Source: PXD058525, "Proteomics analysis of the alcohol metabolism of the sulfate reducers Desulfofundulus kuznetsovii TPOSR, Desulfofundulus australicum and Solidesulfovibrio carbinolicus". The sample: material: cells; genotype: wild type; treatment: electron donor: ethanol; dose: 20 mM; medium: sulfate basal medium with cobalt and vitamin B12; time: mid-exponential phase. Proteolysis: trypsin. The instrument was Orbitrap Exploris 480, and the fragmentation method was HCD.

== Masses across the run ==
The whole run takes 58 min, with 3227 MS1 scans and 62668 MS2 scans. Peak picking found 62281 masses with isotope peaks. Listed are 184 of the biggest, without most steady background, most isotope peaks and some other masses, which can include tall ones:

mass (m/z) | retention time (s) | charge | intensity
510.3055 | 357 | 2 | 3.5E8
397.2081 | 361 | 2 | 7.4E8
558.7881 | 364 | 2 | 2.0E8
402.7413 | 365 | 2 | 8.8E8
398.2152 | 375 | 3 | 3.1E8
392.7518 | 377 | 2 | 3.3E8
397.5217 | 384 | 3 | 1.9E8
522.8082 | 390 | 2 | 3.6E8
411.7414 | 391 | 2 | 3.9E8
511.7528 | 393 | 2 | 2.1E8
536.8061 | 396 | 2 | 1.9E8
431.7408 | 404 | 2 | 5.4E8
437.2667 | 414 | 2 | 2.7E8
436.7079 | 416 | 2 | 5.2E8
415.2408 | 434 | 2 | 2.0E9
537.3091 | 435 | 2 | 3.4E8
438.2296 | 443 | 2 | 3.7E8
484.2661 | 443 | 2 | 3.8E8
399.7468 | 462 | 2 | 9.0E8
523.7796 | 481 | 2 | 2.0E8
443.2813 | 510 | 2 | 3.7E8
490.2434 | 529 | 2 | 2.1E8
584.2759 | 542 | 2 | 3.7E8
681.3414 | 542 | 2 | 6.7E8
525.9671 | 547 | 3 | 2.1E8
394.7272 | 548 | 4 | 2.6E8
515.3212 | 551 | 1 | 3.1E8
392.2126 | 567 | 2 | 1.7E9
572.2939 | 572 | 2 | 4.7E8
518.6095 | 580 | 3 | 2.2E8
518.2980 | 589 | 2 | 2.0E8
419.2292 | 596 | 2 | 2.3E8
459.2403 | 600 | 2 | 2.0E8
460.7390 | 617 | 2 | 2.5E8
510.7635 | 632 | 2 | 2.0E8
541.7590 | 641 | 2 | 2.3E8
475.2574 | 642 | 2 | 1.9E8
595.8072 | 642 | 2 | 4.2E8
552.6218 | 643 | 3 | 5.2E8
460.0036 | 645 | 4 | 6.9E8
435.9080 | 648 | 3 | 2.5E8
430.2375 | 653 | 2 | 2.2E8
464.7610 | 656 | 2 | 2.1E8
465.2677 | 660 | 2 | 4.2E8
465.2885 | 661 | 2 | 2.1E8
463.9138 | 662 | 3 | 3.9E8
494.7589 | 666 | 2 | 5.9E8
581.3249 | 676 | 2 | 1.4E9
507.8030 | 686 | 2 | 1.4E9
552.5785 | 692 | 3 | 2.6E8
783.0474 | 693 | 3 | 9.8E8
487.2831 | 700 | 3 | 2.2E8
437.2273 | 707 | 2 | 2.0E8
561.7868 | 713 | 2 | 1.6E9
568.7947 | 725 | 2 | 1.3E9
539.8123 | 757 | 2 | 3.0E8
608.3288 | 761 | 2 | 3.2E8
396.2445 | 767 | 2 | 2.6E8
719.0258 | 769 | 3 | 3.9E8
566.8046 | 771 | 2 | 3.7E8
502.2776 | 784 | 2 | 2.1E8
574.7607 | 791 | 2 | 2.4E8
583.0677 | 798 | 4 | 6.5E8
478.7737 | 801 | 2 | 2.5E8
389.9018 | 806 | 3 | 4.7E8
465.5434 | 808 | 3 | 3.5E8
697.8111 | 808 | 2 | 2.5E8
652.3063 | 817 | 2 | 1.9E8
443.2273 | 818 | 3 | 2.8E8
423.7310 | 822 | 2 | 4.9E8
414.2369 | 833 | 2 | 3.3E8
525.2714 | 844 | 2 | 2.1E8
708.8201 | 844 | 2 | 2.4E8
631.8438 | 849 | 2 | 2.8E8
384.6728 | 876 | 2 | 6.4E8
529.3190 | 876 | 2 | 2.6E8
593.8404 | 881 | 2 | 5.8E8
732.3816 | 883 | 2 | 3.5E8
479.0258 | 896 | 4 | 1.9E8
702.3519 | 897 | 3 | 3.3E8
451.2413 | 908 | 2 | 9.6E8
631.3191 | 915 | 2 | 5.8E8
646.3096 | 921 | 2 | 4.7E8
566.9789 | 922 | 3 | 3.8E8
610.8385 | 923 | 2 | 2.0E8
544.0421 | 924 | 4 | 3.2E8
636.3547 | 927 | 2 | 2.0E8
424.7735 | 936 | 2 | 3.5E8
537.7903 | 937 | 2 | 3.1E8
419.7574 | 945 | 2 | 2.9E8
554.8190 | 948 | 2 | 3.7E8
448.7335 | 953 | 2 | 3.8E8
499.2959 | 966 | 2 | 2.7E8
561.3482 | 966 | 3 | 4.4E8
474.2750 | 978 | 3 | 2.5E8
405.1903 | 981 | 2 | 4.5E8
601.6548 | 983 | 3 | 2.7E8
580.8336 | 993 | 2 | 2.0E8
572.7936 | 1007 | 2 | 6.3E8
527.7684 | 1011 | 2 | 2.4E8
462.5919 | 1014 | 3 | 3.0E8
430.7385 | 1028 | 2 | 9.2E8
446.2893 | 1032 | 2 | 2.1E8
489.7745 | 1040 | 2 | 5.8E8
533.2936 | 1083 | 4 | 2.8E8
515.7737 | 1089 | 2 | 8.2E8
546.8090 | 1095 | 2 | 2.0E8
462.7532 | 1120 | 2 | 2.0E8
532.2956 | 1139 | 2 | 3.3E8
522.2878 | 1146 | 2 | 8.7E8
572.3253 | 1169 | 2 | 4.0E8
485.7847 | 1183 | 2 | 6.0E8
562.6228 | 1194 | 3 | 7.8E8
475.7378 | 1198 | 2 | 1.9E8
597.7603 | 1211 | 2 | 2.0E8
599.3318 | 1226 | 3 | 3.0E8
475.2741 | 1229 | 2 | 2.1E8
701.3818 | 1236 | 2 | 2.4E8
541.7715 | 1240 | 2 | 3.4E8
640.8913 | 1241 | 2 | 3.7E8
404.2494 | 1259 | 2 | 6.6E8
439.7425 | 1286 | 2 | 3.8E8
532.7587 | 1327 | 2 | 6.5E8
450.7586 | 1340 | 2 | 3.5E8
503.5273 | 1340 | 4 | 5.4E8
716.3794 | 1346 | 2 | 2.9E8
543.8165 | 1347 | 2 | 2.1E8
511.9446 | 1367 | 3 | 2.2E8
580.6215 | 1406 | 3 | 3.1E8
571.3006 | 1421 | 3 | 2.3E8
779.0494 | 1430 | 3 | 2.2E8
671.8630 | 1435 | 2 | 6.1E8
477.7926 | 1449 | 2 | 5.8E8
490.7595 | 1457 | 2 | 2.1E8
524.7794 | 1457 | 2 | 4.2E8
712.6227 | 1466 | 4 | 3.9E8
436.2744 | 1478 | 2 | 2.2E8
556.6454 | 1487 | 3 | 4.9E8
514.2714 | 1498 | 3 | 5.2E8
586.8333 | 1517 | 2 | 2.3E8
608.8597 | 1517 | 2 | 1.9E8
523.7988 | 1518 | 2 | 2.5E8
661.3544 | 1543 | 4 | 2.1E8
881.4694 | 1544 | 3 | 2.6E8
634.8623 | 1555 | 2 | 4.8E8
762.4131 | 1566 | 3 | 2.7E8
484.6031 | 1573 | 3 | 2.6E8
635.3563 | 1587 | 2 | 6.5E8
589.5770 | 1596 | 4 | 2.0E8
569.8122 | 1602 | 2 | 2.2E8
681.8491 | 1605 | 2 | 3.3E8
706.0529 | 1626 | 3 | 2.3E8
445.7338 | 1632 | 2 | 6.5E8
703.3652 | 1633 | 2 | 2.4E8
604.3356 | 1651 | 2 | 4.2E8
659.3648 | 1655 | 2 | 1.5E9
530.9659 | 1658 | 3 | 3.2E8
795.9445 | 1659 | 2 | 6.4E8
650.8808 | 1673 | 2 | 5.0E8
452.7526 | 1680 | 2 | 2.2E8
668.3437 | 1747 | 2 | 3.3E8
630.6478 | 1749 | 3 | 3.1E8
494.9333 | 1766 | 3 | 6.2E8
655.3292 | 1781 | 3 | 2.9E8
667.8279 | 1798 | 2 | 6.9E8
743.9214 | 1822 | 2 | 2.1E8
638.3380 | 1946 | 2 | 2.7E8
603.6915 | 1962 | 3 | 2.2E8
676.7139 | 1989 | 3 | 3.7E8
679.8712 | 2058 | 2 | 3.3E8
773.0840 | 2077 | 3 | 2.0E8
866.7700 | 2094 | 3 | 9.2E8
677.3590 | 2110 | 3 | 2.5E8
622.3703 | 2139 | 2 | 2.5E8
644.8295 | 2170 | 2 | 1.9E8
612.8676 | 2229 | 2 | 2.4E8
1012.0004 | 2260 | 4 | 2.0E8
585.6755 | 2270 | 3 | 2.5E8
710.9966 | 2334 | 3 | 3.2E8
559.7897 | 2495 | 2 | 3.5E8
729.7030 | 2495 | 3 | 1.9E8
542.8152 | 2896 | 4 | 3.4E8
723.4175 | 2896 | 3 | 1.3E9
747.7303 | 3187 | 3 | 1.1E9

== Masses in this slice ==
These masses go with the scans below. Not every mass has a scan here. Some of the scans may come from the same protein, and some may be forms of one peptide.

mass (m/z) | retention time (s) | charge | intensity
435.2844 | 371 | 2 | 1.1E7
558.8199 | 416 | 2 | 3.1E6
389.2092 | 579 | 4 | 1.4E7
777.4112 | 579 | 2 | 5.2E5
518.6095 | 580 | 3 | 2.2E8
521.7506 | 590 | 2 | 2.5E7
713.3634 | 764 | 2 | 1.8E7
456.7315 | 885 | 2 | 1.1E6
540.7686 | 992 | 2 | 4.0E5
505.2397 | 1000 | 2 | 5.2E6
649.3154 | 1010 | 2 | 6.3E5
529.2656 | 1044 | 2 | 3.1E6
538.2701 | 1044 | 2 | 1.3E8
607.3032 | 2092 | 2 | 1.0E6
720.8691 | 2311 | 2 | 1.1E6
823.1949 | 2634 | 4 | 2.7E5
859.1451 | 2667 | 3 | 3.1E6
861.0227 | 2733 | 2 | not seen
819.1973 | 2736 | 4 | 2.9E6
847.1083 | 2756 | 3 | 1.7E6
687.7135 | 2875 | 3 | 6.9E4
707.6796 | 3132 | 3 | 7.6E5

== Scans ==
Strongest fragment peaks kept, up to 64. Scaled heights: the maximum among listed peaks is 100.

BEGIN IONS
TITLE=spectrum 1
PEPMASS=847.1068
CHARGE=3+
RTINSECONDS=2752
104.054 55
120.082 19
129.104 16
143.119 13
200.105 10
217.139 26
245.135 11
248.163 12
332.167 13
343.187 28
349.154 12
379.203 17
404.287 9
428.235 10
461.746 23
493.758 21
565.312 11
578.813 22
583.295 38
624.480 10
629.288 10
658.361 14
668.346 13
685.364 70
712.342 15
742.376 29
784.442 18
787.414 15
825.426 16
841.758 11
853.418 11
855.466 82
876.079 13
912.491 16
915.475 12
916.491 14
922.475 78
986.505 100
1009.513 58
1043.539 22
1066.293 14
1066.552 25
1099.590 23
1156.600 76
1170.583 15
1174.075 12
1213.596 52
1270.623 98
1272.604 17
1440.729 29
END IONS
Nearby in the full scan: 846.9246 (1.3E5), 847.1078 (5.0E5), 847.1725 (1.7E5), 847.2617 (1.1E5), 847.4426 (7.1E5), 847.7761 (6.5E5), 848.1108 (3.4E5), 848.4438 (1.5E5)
Matched peaks: 248.16 = y2, 379.20 = y3, 583.30 = y5, 712.34 = y6, 825.43 = y7, 922.48 = y8, 461.75 = y8^2+, 1009.51 = y9, 1213.60 = y11, 1270.62 = y12, 1440.73 = y14, 200.11 = b2, 629.29 = b6, 742.38 = b7, 855.47 = b8, 428.24 = b8^2+, 986.51 = b9, 493.76 = b9^2+, 1099.59 = b10, 1156.60 = b11, 578.81 = b11^2+, 129.10 = y1-H2O, 217.14 = int IM-CO, 245.14 = int IM, 349.15 = int GGFS, 104.05 = M immonium, 120.08 = F immonium
Rank 1: AQEKGDLIMIGIGGFSPLEGFMTK (prob. 99%)

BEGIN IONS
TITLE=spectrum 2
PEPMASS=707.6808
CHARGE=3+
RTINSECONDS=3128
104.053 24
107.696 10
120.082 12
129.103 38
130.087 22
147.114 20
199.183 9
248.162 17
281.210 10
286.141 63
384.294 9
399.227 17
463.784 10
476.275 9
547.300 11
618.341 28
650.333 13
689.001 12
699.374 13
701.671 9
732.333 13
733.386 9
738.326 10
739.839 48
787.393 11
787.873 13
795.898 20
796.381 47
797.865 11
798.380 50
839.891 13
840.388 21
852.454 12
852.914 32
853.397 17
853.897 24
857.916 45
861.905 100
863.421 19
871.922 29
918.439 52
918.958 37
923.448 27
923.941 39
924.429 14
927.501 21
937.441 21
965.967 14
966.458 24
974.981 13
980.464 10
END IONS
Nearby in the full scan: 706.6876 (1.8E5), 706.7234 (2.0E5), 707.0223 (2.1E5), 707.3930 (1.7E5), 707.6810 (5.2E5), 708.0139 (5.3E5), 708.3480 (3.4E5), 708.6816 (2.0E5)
Matched peaks: 147.11 = y1, 248.16 = y2, 739.84 = y14^2+, 796.38 = y15^2+, 861.91 = y16^2+, 918.44 = y17^2+, 974.98 = y18^2+, 650.33 = y18^3+, 286.14 = b3, 399.23 = b4, 927.50 = b10, 129.10 = y1-H2O, 130.09 = y1-NH3, 787.39 = y15-H2O^2+, 787.87 = y15-NH3^2+, 852.91 = y16-H2O^2+, 853.40 = y16-NH3^2+, 965.97 = y18-H2O^2+, 966.46 = y18-NH3^2+, 852.45 = b9-H2O, 701.67 = precursor-H2O^3+, 104.05 = M immonium, 120.08 = F immonium, 853.90 = y16-NH3^2+ iso1
Rank 1: GDLIMIGIGGFSPLEGFMTK and a potassium ion in place of a proton (+37.956 Da), position not fixed by the fragments (prob. 40%); alternatively anything else (prob. 60%)

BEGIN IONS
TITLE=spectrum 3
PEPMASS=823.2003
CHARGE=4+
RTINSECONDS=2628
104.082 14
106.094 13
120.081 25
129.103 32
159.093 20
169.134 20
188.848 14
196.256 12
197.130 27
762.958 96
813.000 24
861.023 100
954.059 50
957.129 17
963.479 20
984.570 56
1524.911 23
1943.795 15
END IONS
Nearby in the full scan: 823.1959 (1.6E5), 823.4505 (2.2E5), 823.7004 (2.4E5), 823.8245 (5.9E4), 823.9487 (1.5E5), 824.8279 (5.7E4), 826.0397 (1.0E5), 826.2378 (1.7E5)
Matched peaks: 1524.91 = y15, 762.96 = y15^2+, 861.02 = y17^2+, 954.06 = y18^2+, 963.48 = b9, 129.10 = y1-H2O, 169.13 = int PV-CO, 197.13 = int PV, 120.08 = F immonium, 159.09 = W immonium
Rank 1: SSVEKM(ox)TLADGTFWPVPVVLAVTKEEAAGIK (prob. 60%); alternatively anything else (prob. 40%)

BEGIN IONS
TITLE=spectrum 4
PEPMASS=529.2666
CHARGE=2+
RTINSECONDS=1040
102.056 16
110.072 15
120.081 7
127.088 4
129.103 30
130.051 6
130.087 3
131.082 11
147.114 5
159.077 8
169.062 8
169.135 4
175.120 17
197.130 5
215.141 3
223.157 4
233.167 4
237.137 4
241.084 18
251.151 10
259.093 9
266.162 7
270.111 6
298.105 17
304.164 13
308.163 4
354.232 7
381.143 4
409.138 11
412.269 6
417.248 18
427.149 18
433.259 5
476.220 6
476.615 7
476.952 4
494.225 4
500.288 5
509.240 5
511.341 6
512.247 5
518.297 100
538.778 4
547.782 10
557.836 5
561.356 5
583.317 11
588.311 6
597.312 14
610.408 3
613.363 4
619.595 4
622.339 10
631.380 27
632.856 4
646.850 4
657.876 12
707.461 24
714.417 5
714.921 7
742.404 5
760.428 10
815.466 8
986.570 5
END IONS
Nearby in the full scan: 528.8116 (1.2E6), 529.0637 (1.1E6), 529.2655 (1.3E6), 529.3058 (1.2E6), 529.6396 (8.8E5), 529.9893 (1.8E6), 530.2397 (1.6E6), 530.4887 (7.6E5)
Matched peaks: 175.12 = y1, 304.16 = y2, 417.25 = y3, 518.30 = y4, 631.38 = y5, 760.43 = y6, 298.11 = b3, 427.15 = b4, 500.29 = y4-H2O, 169.06 = b2-H2O, 409.14 = b4-H2O, 102.06 = a1, 159.08 = a2, 270.11 = a3, 197.13 = int IT-H2O, 215.14 = int IT, 241.08 = int E(-h2o)E
Rank 1: EGE(-h2o)EITLER (prob. 50%); alternatively E(-h2o)GEEITLER (prob. 25%); alternatively EGEE(-h2o)ITLER (prob. 15%)
The fragments leave the site open.

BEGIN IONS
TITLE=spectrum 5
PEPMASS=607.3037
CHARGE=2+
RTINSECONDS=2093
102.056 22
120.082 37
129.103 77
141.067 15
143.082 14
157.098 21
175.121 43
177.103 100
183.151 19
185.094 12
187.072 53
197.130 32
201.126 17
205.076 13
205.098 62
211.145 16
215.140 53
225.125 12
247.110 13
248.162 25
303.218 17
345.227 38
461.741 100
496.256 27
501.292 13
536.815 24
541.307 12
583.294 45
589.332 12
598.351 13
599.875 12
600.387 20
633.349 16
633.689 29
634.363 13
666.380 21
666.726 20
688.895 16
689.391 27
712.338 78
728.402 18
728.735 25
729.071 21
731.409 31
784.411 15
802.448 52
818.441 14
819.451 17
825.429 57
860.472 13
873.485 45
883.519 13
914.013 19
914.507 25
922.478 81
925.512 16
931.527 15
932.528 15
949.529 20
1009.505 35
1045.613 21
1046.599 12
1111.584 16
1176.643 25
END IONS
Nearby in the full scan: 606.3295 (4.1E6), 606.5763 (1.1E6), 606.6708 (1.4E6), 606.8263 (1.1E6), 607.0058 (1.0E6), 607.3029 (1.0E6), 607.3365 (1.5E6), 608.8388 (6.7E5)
Against scan 1, this peptide measures about 1325.71 Da lighter. The peaks in common include that scan's y2, y5, y6, y7, y8, y8^2+ and y9.
Matched peaks: 248.16 = y2, 583.29 = y5, 712.34 = y6, 825.43 = y7, 922.48 = y8, 461.74 = y8^2+, 1009.51 = y9, 205.10 = b2, 129.10 = y1-H2O, 496.26 = y9-H2O^2+, 177.10 = a2, 102.06 = E immonium, 120.08 = F immonium
Rank 1: GFSPLEGFMTK (prob. 99%)

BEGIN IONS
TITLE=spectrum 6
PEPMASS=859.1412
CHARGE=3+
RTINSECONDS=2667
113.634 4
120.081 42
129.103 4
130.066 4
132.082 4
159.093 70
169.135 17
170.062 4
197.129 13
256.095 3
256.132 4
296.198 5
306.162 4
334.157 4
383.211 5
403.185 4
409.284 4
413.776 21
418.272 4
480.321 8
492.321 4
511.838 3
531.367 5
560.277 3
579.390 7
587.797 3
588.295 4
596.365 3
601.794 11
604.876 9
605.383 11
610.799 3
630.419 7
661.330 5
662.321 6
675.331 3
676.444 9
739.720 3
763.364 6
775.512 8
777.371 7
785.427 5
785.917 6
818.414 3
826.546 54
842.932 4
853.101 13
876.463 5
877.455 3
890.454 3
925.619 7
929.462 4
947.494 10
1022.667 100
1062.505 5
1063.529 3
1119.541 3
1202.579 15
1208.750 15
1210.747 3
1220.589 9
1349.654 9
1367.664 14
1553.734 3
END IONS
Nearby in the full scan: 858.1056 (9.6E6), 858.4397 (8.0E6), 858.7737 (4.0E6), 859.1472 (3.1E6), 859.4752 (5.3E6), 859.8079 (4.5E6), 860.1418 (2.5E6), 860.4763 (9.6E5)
Matched peaks: 418.27 = y4, 630.42 = y6, 826.55 = y8, 413.78 = y8^2+, 925.62 = y9, 1022.67 = y10, 511.84 = y10^2+, 1208.75 = y11, 604.88 = y11^2+, 403.19 = b4, 662.32 = b6, 763.36 = b7, 876.46 = b8, 947.49 = b9, 1062.51 = b10, 1119.54 = b11, 560.28 = b11^2+, 1220.59 = b12, 610.80 = b12^2+, 1367.66 = b13, 1553.73 = b14, 777.37 = b14^2+, 129.10 = y1-H2O, 596.37 = y11-NH3^2+, 256.13 = b3-H2O, 1202.58 = b12-H2O, 601.79 = b12-H2O^2+, 1349.65 = b13-H2O, 675.33 = b13-H2O^2+, 169.14 = int PV-CO, 197.13 = int PV, 296.20 = int VPV, 306.16 = int FW-CO, 334.16 = int FW, 383.21 = int WPV, 409.28 = int PVVL, 480.32 = int PVVLA, 492.32 = int PVPVV, 579.39 = int PVVLAV, 120.08 = F immonium, 159.09 = W immonium
Rank 1: SSVEKMTLADGTFWPVPVVLAVTK (prob. 99%)

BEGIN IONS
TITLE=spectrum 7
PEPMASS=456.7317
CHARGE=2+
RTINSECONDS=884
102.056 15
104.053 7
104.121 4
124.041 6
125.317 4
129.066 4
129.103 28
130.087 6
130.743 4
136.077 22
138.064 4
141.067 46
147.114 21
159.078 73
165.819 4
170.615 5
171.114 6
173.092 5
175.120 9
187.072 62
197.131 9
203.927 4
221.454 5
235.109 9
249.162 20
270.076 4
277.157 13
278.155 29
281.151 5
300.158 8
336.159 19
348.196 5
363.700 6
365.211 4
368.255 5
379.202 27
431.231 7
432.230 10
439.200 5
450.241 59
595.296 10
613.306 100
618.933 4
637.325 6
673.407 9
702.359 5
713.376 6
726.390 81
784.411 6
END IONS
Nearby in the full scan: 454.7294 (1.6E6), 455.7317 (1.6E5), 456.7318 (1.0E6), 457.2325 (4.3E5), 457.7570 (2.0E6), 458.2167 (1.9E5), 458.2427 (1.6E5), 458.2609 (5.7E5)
Matched peaks: 147.11 = y1, 278.16 = y2, 379.20 = y3, 450.24 = y4, 613.31 = y5, 726.39 = y6, 363.70 = y6^2+, 187.07 = b2, 300.16 = b3, 129.10 = y1-H2O, 130.09 = y1-NH3, 432.23 = y4-H2O, 595.30 = y5-H2O, 159.08 = a2, 173.09 = int AT, 235.11 = int YA, 249.16 = int IY-CO, 277.16 = int IY, 336.16 = int YAT, 348.20 = int IYA, 102.06 = E immonium, 104.05 = M immonium, 136.08 = Y immonium
Rank 1: GEIYATMK (prob. 99%)

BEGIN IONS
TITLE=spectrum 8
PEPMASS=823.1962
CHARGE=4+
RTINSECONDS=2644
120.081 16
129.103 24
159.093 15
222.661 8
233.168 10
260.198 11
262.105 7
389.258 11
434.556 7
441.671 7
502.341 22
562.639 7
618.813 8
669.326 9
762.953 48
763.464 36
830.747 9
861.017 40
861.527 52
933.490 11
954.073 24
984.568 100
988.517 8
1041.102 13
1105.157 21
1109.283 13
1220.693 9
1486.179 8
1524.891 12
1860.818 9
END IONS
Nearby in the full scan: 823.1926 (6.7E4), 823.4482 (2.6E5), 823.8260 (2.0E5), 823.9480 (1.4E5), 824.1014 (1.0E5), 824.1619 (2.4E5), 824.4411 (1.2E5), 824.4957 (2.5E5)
Matched peaks: 260.20 = y2, 1524.89 = y15, 762.95 = y15^2+, 861.02 = y17^2+, 129.10 = y1-H2O, 120.08 = F immonium, 159.09 = W immonium
Rank 1: SSVEKM(ox)TLADGTFWPVPVVLAVTKEEAAGIK (prob. 60%); alternatively anything else (prob. 40%)

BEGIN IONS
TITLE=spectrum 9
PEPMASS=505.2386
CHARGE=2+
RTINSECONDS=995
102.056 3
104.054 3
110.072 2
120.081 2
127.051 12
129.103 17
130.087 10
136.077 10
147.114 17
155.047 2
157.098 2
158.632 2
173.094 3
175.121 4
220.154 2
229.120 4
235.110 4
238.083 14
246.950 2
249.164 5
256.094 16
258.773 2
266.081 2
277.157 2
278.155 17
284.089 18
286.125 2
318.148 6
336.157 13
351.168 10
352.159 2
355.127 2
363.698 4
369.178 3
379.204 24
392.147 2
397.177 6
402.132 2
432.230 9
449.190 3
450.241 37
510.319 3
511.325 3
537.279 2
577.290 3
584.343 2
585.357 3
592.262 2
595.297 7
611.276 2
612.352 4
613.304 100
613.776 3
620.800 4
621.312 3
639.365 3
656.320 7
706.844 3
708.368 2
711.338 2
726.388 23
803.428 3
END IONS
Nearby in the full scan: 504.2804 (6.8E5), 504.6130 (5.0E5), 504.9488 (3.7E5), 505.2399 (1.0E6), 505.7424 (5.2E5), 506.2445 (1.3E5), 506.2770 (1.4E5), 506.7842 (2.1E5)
Relative to scan 7, this peptide measures about 97.01 Da heavier. The peaks in common include scan 7's y1, y2, y3, y4, y5, y6 and y6^2+. Moved by the same mass: that scan's b2 to 284.09 (b3 here), b3 to 397.18 (b4 here).
Matched peaks: 147.11 = y1, 278.16 = y2, 379.20 = y3, 450.24 = y4, 613.30 = y5, 726.39 = y6, 363.70 = y6^2+, 155.05 = b2, 284.09 = b3, 397.18 = b4, 129.10 = y1-H2O, 130.09 = y1-NH3, 432.23 = y4-H2O, 595.30 = y5-H2O, 708.37 = y6-H2O, 266.08 = b3-H2O, 127.05 = a2, 256.09 = a3, 369.18 = a4, 173.09 = int AT, 235.11 = int YA, 249.16 = int IY-CO, 277.16 = int IY, 318.15 = int YAT-H2O, 336.16 = int YAT, 102.06 = E immonium, 104.05 = M immonium, 136.08 = Y immonium
Rank 1: N(-nh3)GEIYATMK (prob. 70%); alternatively anything else (prob. 30%)

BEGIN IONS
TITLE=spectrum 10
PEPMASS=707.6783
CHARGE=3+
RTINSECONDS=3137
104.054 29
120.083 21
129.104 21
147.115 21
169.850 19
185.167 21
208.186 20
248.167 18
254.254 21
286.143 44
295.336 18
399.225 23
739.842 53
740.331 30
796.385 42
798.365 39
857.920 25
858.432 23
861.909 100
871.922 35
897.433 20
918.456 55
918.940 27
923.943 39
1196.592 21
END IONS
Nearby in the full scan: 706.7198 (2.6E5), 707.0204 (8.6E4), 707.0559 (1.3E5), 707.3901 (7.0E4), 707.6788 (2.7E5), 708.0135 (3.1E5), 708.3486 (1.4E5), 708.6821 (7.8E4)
Matched peaks: 147.12 = y1, 248.17 = y2, 739.84 = y14^2+, 796.39 = y15^2+, 861.91 = y16^2+, 918.46 = y17^2+, 286.14 = b3, 399.23 = b4, 129.10 = y1-H2O, 104.05 = M immonium, 120.08 = F immonium
Rank 1: GDLIMIGIGGFSPLEGFMTK + a calcium ion in place of two protons (+37.947 Da) (site open) (prob. 40%); alternatively anything else (prob. 60%)

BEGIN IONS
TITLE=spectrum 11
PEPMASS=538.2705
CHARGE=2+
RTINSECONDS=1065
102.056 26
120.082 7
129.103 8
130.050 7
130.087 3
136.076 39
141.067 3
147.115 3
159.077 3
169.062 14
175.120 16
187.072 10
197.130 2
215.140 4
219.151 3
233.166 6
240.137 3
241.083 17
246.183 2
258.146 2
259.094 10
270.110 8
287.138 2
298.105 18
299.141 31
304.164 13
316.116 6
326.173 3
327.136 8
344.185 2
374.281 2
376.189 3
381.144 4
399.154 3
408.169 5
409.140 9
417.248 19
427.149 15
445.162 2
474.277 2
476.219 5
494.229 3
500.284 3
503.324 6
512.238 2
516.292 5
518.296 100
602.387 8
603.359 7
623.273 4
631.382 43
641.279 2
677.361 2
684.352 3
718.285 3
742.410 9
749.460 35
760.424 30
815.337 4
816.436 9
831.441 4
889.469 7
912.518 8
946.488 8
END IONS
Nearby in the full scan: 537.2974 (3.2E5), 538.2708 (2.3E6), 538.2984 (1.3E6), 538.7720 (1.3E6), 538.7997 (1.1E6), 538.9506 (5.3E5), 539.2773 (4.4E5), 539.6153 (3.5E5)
Matched peaks: 175.12 = y1, 304.16 = y2, 417.25 = y3, 518.30 = y4, 631.38 = y5, 760.42 = y6, 889.47 = y7, 946.49 = y8, 187.07 = b2, 316.12 = b3, 445.16 = b4, 287.14 = y2-NH3, 500.28 = y4-H2O, 742.41 = y6-H2O, 169.06 = b2-H2O, 298.11 = b3-H2O, 427.15 = b4-H2O, 641.28 = b6-H2O, 102.06 = a1, 159.08 = a2, 197.13 = int IT-H2O, 215.14 = int IT, 241.08 = int EE-H2O, 259.09 = int EE, 326.17 = int EIT-H2O, 344.19 = int EIT
Rank 1: EGEEITLER (prob. 99%)

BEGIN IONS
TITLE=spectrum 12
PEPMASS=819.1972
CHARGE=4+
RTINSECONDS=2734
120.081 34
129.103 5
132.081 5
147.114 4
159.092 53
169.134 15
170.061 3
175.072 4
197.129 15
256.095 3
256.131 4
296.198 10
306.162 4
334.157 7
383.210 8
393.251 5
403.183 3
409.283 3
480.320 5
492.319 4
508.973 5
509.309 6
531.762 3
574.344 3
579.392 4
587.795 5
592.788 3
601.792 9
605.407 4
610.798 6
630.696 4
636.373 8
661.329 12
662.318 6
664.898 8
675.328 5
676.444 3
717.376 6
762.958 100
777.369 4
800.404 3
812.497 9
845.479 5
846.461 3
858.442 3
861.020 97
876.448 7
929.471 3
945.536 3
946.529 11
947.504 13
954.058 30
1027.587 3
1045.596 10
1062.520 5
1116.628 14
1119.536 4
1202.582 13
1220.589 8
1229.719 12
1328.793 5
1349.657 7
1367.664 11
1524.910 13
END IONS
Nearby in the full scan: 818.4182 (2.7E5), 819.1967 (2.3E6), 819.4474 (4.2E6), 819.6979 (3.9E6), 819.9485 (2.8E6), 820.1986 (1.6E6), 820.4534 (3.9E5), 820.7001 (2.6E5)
Compared with scan 6, this peptide measures about 698.36 Da heavier. Shared peaks include scan 6's b8, b9, b10, b11, b12, b12^2+, b13 and b14^2+. Shifted by that mass, divided by the ion's charge: that scan's y4 to 1116.63 (y11 here), y6 to 1328.79 (y13 here), y8 to 1524.91 (y15 here), y8^2+ to 762.96 (y15^2+ here), y10^2+ to 861.02 (y17^2+ here).
Matched peaks: 147.11 = y1, 717.38 = y7, 845.48 = y8, 946.53 = y9, 1045.60 = y10, 1116.63 = y11, 1229.72 = y12, 1328.79 = y13, 664.90 = y13^2+, 1524.91 = y15, 762.96 = y15^2+, 508.97 = y15^3+, 812.50 = y16^2+, 861.02 = y17^2+, 574.34 = y17^3+, 954.06 = y18^2+, 636.37 = y18^3+, 1027.59 = y19^2+, 175.07 = b2, 403.18 = b4, 662.32 = b6, 876.45 = b8, 947.50 = b9, 1062.52 = b10, 531.76 = b10^2+, 1119.54 = b11, 1220.59 = b12, 610.80 = b12^2+, 1367.66 = b13, 777.37 = b14^2+, 129.10 = y1-H2O, 945.54 = y18-NH3^2+, 256.13 = b3-H2O, 858.44 = b8-H2O, 929.47 = b9-H2O, 1202.58 = b12-H2O, 601.79 = b12-H2O^2+, 1349.66 = b13-H2O, 675.33 = b13-H2O^2+, 169.13 = int PV-CO, 197.13 = int PV, 296.20 = int VPV, 306.16 = int FW-CO, 334.16 = int FW, 383.21 = int WPV, 393.25 = int PVPV, 409.28 = int PVVL, 480.32 = int PVVLA, 492.32 = int PVPVV, 579.39 = int PVVLAV, 605.41 = int PVPVVL, 120.08 = F immonium, 159.09 = W immonium, 509.31 = y15^3+ iso1
Rank 1: SSVEKMTLADGTFWPVPVVLAVTKEEAAGIK (prob. 99%)

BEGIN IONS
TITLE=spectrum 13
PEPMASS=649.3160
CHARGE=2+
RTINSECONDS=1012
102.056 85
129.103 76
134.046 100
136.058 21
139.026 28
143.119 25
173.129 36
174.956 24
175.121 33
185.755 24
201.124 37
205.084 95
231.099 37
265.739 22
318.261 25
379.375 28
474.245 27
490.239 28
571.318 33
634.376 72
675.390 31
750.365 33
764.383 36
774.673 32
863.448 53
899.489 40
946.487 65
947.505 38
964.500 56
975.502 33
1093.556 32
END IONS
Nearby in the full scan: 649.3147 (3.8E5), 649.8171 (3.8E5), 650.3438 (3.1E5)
Matched peaks: 134.05 = y1, 205.08 = y2, 201.12 = b2, 750.37 = b6, 863.45 = b7, 964.50 = b8, 1093.56 = b9, 946.49 = b8-H2O, 474.25 = b8-NH3^2+, 173.13 = a2, 231.10 = int TE, 102.06 = E immonium
Rank 1: VTEKYELTEAD (prob. 99%)

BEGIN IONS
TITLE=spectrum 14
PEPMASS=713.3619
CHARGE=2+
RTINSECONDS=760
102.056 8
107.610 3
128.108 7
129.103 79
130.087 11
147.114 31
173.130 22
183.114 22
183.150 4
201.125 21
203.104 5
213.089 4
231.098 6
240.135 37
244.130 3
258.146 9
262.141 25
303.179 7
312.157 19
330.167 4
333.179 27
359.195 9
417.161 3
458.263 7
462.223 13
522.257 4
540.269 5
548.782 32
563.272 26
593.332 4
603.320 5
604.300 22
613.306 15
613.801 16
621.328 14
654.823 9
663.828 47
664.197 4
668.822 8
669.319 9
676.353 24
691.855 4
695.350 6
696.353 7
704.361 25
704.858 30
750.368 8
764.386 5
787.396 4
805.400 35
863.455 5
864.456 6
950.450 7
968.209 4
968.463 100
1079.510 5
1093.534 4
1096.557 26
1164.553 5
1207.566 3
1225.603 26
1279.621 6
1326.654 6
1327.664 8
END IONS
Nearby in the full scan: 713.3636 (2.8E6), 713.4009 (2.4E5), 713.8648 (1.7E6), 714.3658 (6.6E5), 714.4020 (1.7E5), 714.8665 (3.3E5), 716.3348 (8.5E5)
Against scan 13, this peptide measures about 128.09 Da heavier. Shared peaks include that scan's b2, b6 and b7. Shifted by that mass: scan 13's y1 to 262.14 (y2 here), y2 to 333.18 (y3 here).
Matched peaks: 147.11 = y1, 262.14 = y2, 333.18 = y3, 462.22 = y4, 563.27 = y5, 676.35 = y6, 805.40 = y7, 968.46 = y8, 1096.56 = y9, 548.78 = y9^2+, 1225.60 = y10, 613.31 = y10^2+, 1326.65 = y11, 663.83 = y11^2+, 201.13 = b2, 330.17 = b3, 458.26 = b4, 621.33 = b5, 750.37 = b6, 863.46 = b7, 1279.62 = b11, 129.10 = y1-H2O, 130.09 = y1-NH3, 244.13 = y2-H2O, 950.45 = y8-H2O, 540.27 = y9-NH3^2+, 654.82 = y11-H2O^2+, 183.11 = b2-H2O, 312.16 = b3-H2O, 603.32 = b5-H2O, 604.30 = b5-NH3, 173.13 = a2, 593.33 = a5, 704.36 = precursor-H2O^2+, 203.10 = int TE-CO, 213.09 = int TE-H2O, 231.10 = int TE, 240.14 = int EK-H2O, 258.15 = int EK, 359.20 = int TEK, 417.16 = int TEAD, 522.26 = int TEKY, 102.06 = E immonium, 704.86 = precursor-H2O^2+ iso1, 1327.66 = y11 iso1
Rank 1: VTEKYELTEADK (prob. 99%)

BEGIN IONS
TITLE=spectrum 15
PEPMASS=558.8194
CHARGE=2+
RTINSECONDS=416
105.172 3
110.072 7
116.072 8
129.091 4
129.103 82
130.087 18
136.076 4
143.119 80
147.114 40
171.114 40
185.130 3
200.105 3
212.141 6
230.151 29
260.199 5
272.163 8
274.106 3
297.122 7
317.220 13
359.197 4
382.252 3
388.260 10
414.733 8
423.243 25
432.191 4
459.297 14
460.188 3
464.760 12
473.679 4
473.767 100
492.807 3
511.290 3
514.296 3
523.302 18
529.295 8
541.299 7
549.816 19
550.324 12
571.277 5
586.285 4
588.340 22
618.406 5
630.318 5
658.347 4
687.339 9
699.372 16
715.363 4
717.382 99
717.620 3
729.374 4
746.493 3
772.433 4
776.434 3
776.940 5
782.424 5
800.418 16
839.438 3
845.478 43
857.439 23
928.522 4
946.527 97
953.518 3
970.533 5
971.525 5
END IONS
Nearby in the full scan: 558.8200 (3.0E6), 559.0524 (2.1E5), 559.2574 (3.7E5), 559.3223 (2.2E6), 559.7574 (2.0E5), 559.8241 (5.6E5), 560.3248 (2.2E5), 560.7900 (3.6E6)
Against scan 12, this peptide measures about 2157.14 Da lighter. The peaks in common include that scan's y1, y7, y8 and y9.
Matched peaks: 147.11 = y1, 260.20 = y2, 317.22 = y3, 388.26 = y4, 459.30 = y5, 230.15 = y5^2+, 588.34 = y6, 717.38 = y7, 359.20 = y7^2+, 845.48 = y8, 423.24 = y8^2+, 946.53 = y9, 473.77 = y9^2+, 523.30 = y10^2+, 171.11 = b2, 272.16 = b3, 658.35 = b6, 800.42 = b8, 857.44 = b9, 970.53 = b10, 129.10 = y1-H2O, 130.09 = y1-NH3, 699.37 = y7-H2O, 414.73 = y8-NH3^2+, 928.52 = y9-H2O, 464.76 = y9-H2O^2+, 514.30 = y10-H2O^2+, 511.29 = b5-H2O, 839.44 = b9-H2O, 143.12 = a2, 549.82 = precursor-H2O^2+, 200.11 = int AAG
Rank 1: AVTKEEAAGIK (prob. 99%)

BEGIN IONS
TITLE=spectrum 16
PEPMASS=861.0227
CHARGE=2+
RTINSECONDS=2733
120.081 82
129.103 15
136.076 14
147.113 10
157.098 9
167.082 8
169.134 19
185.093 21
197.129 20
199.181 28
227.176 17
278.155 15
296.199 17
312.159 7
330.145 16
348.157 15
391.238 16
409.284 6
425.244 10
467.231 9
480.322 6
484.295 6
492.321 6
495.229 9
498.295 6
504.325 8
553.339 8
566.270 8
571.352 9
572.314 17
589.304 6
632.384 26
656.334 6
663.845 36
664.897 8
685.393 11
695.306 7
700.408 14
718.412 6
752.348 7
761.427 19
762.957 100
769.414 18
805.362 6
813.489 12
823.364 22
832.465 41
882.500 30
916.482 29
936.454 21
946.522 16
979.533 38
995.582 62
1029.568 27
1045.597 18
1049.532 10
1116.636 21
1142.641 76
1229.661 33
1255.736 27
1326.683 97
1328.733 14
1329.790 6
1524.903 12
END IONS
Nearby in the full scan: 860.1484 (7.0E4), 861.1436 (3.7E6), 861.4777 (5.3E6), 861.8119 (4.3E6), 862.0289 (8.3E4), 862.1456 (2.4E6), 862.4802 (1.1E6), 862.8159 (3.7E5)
Relative to scan 12, this peptide measures about 1552.73 Da lighter. The peaks in common include scan 12's y1, y9, y10, y11, y13^2+, y15 and y15^2+.
Matched peaks: 147.11 = y1, 946.52 = y9, 1045.60 = y10, 1116.64 = y11, 664.90 = y13^2+, 1524.90 = y15, 762.96 = y15^2+, 197.13 = b2, 492.32 = b5, 129.10 = y1-H2O, 169.13 = a2
Rank 1: PVPVVLAVTKEEAAGIK (prob. 80%); alternatively anything else (prob. 20%)

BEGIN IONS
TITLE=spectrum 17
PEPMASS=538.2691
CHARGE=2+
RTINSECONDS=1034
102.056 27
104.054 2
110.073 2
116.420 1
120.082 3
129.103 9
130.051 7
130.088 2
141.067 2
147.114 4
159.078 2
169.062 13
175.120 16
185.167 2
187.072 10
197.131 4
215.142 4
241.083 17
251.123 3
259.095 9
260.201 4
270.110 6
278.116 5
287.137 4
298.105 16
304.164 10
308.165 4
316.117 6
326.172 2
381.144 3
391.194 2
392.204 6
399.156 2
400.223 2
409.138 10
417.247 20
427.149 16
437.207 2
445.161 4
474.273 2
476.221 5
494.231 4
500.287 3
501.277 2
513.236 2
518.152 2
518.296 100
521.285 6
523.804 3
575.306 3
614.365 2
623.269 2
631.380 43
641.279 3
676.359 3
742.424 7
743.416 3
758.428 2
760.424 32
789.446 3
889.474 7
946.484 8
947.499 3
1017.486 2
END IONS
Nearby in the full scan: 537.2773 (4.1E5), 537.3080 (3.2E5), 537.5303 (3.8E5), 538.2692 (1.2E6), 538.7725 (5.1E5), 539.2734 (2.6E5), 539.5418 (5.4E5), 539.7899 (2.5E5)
The same precursor as scan 11. Shared peaks include that scan's y1, y2, y3, y4, y5, y6, y7 and y8.
Matched peaks: 175.12 = y1, 304.16 = y2, 417.25 = y3, 518.30 = y4, 631.38 = y5, 760.42 = y6, 889.47 = y7, 946.48 = y8, 187.07 = b2, 316.12 = b3, 445.16 = b4, 287.14 = y2-NH3, 400.22 = y3-NH3, 500.29 = y4-H2O, 501.28 = y4-NH3, 169.06 = b2-H2O, 298.11 = b3-H2O, 427.15 = b4-H2O, 641.28 = b6-H2O, 102.06 = a1, 159.08 = a2, 197.13 = int IT-H2O, 215.14 = int IT, 241.08 = int EE-H2O, 259.10 = int EE
Rank 1: EGEEITLER (prob. 99%)

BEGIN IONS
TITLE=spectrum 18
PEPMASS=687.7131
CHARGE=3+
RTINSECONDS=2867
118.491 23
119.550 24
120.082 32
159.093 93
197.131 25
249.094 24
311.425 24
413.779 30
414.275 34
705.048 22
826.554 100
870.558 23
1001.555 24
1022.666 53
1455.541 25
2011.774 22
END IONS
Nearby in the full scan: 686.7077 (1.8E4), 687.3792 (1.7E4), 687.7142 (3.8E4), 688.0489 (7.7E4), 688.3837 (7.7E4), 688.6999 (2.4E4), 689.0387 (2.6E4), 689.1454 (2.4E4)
Against scan 6, this peptide measures about 514.28 Da lighter. Recurring here: that scan's y8, y8^2+ and y10.
Matched peaks: 826.55 = y8, 413.78 = y8^2+, 1022.67 = y10, 249.09 = b2, 120.08 = F immonium, 159.09 = W immonium
Rank 1: M(ox)TLADGTFWPVPVVLAVTK (prob. 60%); alternatively anything else (prob. 40%)

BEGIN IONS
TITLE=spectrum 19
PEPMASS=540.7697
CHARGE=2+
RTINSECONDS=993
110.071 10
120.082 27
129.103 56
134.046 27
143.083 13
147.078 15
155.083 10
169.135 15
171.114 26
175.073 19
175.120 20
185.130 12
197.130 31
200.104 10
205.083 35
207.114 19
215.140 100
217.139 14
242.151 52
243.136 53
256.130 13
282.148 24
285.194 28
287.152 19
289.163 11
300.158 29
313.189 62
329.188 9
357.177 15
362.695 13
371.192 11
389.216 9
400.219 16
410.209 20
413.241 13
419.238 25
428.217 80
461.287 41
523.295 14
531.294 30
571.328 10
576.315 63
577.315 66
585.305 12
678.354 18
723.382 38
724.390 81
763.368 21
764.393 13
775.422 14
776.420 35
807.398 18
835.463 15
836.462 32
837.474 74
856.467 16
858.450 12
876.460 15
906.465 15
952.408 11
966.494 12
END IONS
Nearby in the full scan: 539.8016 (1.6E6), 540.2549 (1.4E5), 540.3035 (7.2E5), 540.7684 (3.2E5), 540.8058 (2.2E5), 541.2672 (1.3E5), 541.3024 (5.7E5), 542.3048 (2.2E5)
Matched peaks: 134.05 = y1, 205.08 = y2, 678.35 = y6, 807.40 = y7, 906.47 = y8, 175.07 = b2, 763.37 = b7, 876.46 = b8, 300.16 = y3-H2O, 256.13 = b3-H2O, 858.45 = b8-H2O, 147.08 = a2
Rank 1: SSVEKMTLAD (prob. 90%)

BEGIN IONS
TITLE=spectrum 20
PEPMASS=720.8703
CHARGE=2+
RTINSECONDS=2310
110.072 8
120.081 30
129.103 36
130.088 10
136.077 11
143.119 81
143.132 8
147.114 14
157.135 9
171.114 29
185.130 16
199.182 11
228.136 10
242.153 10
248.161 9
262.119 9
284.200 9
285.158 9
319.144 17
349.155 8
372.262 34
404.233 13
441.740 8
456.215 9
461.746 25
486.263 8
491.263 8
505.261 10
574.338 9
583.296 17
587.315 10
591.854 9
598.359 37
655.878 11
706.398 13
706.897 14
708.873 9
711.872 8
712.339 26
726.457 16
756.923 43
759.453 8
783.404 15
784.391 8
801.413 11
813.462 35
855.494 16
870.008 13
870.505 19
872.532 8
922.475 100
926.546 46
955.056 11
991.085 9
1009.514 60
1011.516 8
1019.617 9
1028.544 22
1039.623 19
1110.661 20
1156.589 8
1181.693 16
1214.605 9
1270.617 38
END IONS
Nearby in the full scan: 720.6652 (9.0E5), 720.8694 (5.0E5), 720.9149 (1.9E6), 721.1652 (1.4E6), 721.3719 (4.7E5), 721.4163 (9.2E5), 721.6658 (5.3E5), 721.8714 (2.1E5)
Compared with scan 5, this peptide measures about 227.13 Da heavier. Shared peaks include scan 5's y2, y5, y6, y8, y8^2+ and y9.
Matched peaks: 147.11 = y1, 248.16 = y2, 583.30 = y5, 712.34 = y6, 922.48 = y8, 461.75 = y8^2+, 1009.51 = y9, 505.26 = y9^2+, 1156.59 = y10, 1270.62 = y12, 171.11 = b2, 228.14 = b3, 285.16 = b4, 129.10 = y1-H2O, 130.09 = y1-NH3, 143.12 = a2, 711.87 = precursor-H2O^2+, 262.12 = int GGF, 349.16 = int GGFS, 120.08 = F immonium
Rank 1: GIGGFSPLEGFMTK (prob. 99%)

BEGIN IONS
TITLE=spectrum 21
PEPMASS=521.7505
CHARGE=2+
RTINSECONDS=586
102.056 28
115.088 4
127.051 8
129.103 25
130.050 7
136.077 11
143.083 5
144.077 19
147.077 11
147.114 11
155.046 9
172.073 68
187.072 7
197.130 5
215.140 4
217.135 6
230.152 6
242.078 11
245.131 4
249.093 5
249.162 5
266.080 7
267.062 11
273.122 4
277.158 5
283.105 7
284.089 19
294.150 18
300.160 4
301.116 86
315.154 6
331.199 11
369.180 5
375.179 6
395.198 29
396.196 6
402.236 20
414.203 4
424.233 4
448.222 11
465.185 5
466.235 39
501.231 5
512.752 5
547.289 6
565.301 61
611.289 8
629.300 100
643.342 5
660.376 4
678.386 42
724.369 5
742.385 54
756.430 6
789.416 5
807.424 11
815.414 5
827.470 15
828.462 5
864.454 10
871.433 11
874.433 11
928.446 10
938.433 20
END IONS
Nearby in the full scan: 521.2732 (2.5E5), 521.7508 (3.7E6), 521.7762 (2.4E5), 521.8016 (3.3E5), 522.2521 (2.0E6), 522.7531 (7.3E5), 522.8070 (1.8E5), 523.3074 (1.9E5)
Matched peaks: 147.11 = y1, 294.15 = y2, 395.20 = y3, 466.24 = y4, 629.30 = y5, 315.15 = y5^2+, 742.39 = y6, 871.43 = y7, 928.45 = y8, 172.07 = b2, 301.12 = b3, 414.20 = b4, 129.10 = y1-H2O, 230.15 = y2-CH4SO, 331.20 = y3-CH4SO, 402.24 = y4-CH4SO, 448.22 = y4-H2O, 565.30 = y5-CH4SO, 611.29 = y5-H2O, 678.39 = y6-CH4SO, 724.37 = y6-H2O, 807.42 = y7-CH4SO, 864.45 = y8-CH4SO, 155.05 = b2-NH3, 283.11 = b3-H2O, 284.09 = b3-NH3, 144.08 = a2, 273.12 = a3, 187.07 = int GE, 249.09 = int TM(ox), 249.16 = int IY-CO, 277.16 = int IY, 300.16 = int GEI, 102.06 = E immonium, 136.08 = Y immonium
Rank 1: NGEIYATM(ox)K (prob. 99%)

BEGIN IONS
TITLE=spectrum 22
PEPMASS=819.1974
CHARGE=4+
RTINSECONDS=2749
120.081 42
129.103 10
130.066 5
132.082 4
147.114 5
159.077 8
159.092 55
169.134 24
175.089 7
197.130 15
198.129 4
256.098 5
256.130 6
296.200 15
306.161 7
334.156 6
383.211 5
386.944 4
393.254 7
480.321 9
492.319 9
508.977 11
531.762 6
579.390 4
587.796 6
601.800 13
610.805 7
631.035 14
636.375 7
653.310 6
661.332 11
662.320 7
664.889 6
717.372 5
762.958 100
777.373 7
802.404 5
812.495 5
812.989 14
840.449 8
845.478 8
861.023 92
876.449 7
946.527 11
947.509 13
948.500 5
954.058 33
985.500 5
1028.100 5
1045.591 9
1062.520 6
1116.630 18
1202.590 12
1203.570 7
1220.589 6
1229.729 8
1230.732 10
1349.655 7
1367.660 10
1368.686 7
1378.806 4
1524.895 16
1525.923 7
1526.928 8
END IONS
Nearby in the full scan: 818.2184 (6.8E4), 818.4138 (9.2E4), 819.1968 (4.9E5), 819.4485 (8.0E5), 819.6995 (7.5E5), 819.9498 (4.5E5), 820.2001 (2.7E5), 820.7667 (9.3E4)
The same precursor as scan 12 and at about the same time. Recurring here: that scan's y13^2+, y15, y15^2+, y15^3+, y16^2+, y17^2+, y18^2+ and y18^3+.
Matched peaks: 147.11 = y1, 845.48 = y8, 946.53 = y9, 1045.59 = y10, 1116.63 = y11, 1229.73 = y12, 664.89 = y13^2+, 1524.90 = y15, 762.96 = y15^2+, 508.98 = y15^3+, 812.50 = y16^2+, 861.02 = y17^2+, 954.06 = y18^2+, 636.38 = y18^3+, 662.32 = b6, 876.45 = b8, 1062.52 = b10, 531.76 = b10^2+, 1220.59 = b12, 610.81 = b12^2+, 1367.66 = b13, 777.37 = b14^2+, 129.10 = y1-H2O, 256.13 = b3-H2O, 1202.59 = b12-H2O, 1203.57 = b12-NH3, 601.80 = b12-H2O^2+, 1349.66 = b13-H2O, 159.08 = int GT, 169.13 = int PV-CO, 197.13 = int PV, 296.20 = int VPV, 306.16 = int FW-CO, 334.16 = int FW, 383.21 = int WPV, 393.25 = int PVPV, 480.32 = int PVVLA, 492.32 = int PVPVV, 579.39 = int PVVLAV, 120.08 = F immonium, 159.09 = W immonium, 1230.73 = y12 iso1
Rank 1: SSVEKMTLADGTFWPVPVVLAVTKEEAAGIK (prob. 99%)

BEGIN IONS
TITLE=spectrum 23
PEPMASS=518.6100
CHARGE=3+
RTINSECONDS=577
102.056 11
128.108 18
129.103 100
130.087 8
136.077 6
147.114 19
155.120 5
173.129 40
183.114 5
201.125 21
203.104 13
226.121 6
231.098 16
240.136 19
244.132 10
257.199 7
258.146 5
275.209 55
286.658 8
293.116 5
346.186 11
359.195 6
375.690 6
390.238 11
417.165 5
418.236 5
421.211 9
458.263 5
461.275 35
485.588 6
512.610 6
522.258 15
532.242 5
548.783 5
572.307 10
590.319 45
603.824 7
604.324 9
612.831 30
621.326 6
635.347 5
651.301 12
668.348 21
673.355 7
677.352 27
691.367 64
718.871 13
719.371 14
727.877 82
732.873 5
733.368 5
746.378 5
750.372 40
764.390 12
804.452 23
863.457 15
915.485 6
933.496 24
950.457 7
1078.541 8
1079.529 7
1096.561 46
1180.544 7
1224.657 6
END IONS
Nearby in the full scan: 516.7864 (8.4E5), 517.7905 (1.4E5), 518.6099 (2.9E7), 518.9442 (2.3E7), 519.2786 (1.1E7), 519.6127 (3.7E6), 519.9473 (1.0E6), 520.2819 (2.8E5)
Compared with scan 14, the neutral mass is about 128.10 Da heavier. The peaks in common include that scan's b2, b4, b5, b6, b7 and y1. Moved by the same mass: that scan's y2 to 390.24 (y3 here), y3 to 461.28 (y4 here), y4 to 590.32 (y5 here), y5 to 691.37 (y6 here), y6 to 804.45 (y7 here).
Matched peaks: 147.11 = y1, 275.21 = y2, 390.24 = y3, 461.28 = y4, 590.32 = y5, 691.37 = y6, 346.19 = y6^2+, 804.45 = y7, 933.50 = y8, 1096.56 = y9, 548.78 = y9^2+, 1224.66 = y10, 612.83 = y10^2+, 677.35 = y11^2+, 727.88 = y12^2+, 485.59 = y12^3+, 201.13 = b2, 458.26 = b4, 621.33 = b5, 750.37 = b6, 375.69 = b6^2+, 863.46 = b7, 129.10 = y1-H2O, 130.09 = y1-NH3, 257.20 = y2-H2O, 572.31 = y5-H2O, 286.66 = y5-H2O^2+, 673.36 = y6-H2O, 915.49 = y8-H2O, 1078.54 = y9-H2O, 1079.53 = y9-NH3, 603.82 = y10-H2O^2+, 604.32 = y10-NH3^2+, 668.35 = y11-H2O^2+, 718.87 = y12-H2O^2+, 183.11 = b2-H2O, 173.13 = a2, 512.61 = precursor-H2O^3+, 203.10 = int TE-CO, 231.10 = int TE, 240.14 = int EK-H2O, 244.13 = int DK, 258.15 = int EK, 293.12 = int YE, 359.20 = int TEK, 417.17 = int TEAD, 421.21 = int EKY, 522.26 = int TEKY, 102.06 = E immonium, 136.08 = Y immonium, 719.37 = y12-H2O^2+ iso1
Rank 1: VTEKYELTEADKK (prob. 99%)

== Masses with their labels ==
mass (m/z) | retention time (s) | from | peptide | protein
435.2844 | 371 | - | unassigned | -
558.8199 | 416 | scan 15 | AVTKEEAAGIK | sat
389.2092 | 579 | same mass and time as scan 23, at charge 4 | VTEKYELTEADKK | sat
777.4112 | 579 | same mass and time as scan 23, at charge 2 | VTEKYELTEADKK | sat
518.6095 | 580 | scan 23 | VTEKYELTEADKK | sat
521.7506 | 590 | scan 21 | NGEIYATM(ox)K | sat
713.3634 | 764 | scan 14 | VTEKYELTEADK | sat
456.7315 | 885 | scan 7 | GEIYATMK | sat
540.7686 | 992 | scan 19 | SSVEKMTLAD | sat
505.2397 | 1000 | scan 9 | N(-nh3)GEIYATMK (uncertain) | sat, if the peptide is right
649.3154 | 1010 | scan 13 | VTEKYELTEAD | sat
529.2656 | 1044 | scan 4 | EGE(-h2o)EITLER (site uncertain) | sat
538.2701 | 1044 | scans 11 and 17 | EGEEITLER | sat
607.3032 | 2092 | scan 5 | GFSPLEGFMTK | sat
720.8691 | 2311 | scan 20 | GIGGFSPLEGFMTK | sat
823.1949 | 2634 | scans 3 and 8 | SSVEKM(ox)TLADGTFWPVPVVLAVTKEEAAGIK (uncertain) | sat, if the peptide is right
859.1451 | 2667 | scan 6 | SSVEKMTLADGTFWPVPVVLAVTK | sat
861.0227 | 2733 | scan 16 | PVPVVLAVTKEEAAGIK (uncertain) | sat, if the peptide is right
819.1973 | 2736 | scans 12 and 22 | SSVEKMTLADGTFWPVPVVLAVTKEEAAGIK | sat
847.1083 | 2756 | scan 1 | AQEKGDLIMIGIGGFSPLEGFMTK | sat
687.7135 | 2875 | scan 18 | M(ox)TLADGTFWPVPVVLAVTK (uncertain) | sat, if the peptide is right
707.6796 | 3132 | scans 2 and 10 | GDLIMIGIGGFSPLEGFMTK plus a potassium ion in place of a proton (+37.956 Da), site not determined (only a guess) | sat, if the peptide is right

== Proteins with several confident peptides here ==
- Scans 1, 4, 5, 6, 7, 11, 12, 13, 14, 15, 17, 19, 20, 21, 22 and 23: 13 peptides of sulfate adenylyltransferase (sat, A0A4P6HMC6, Solidesulfovibrio carbinolicus). These scans cover residues 40-63 and 68-129 of its 430 residues. Scans 2, 3, 8, 9, 10, 16 and 18 may belong here too.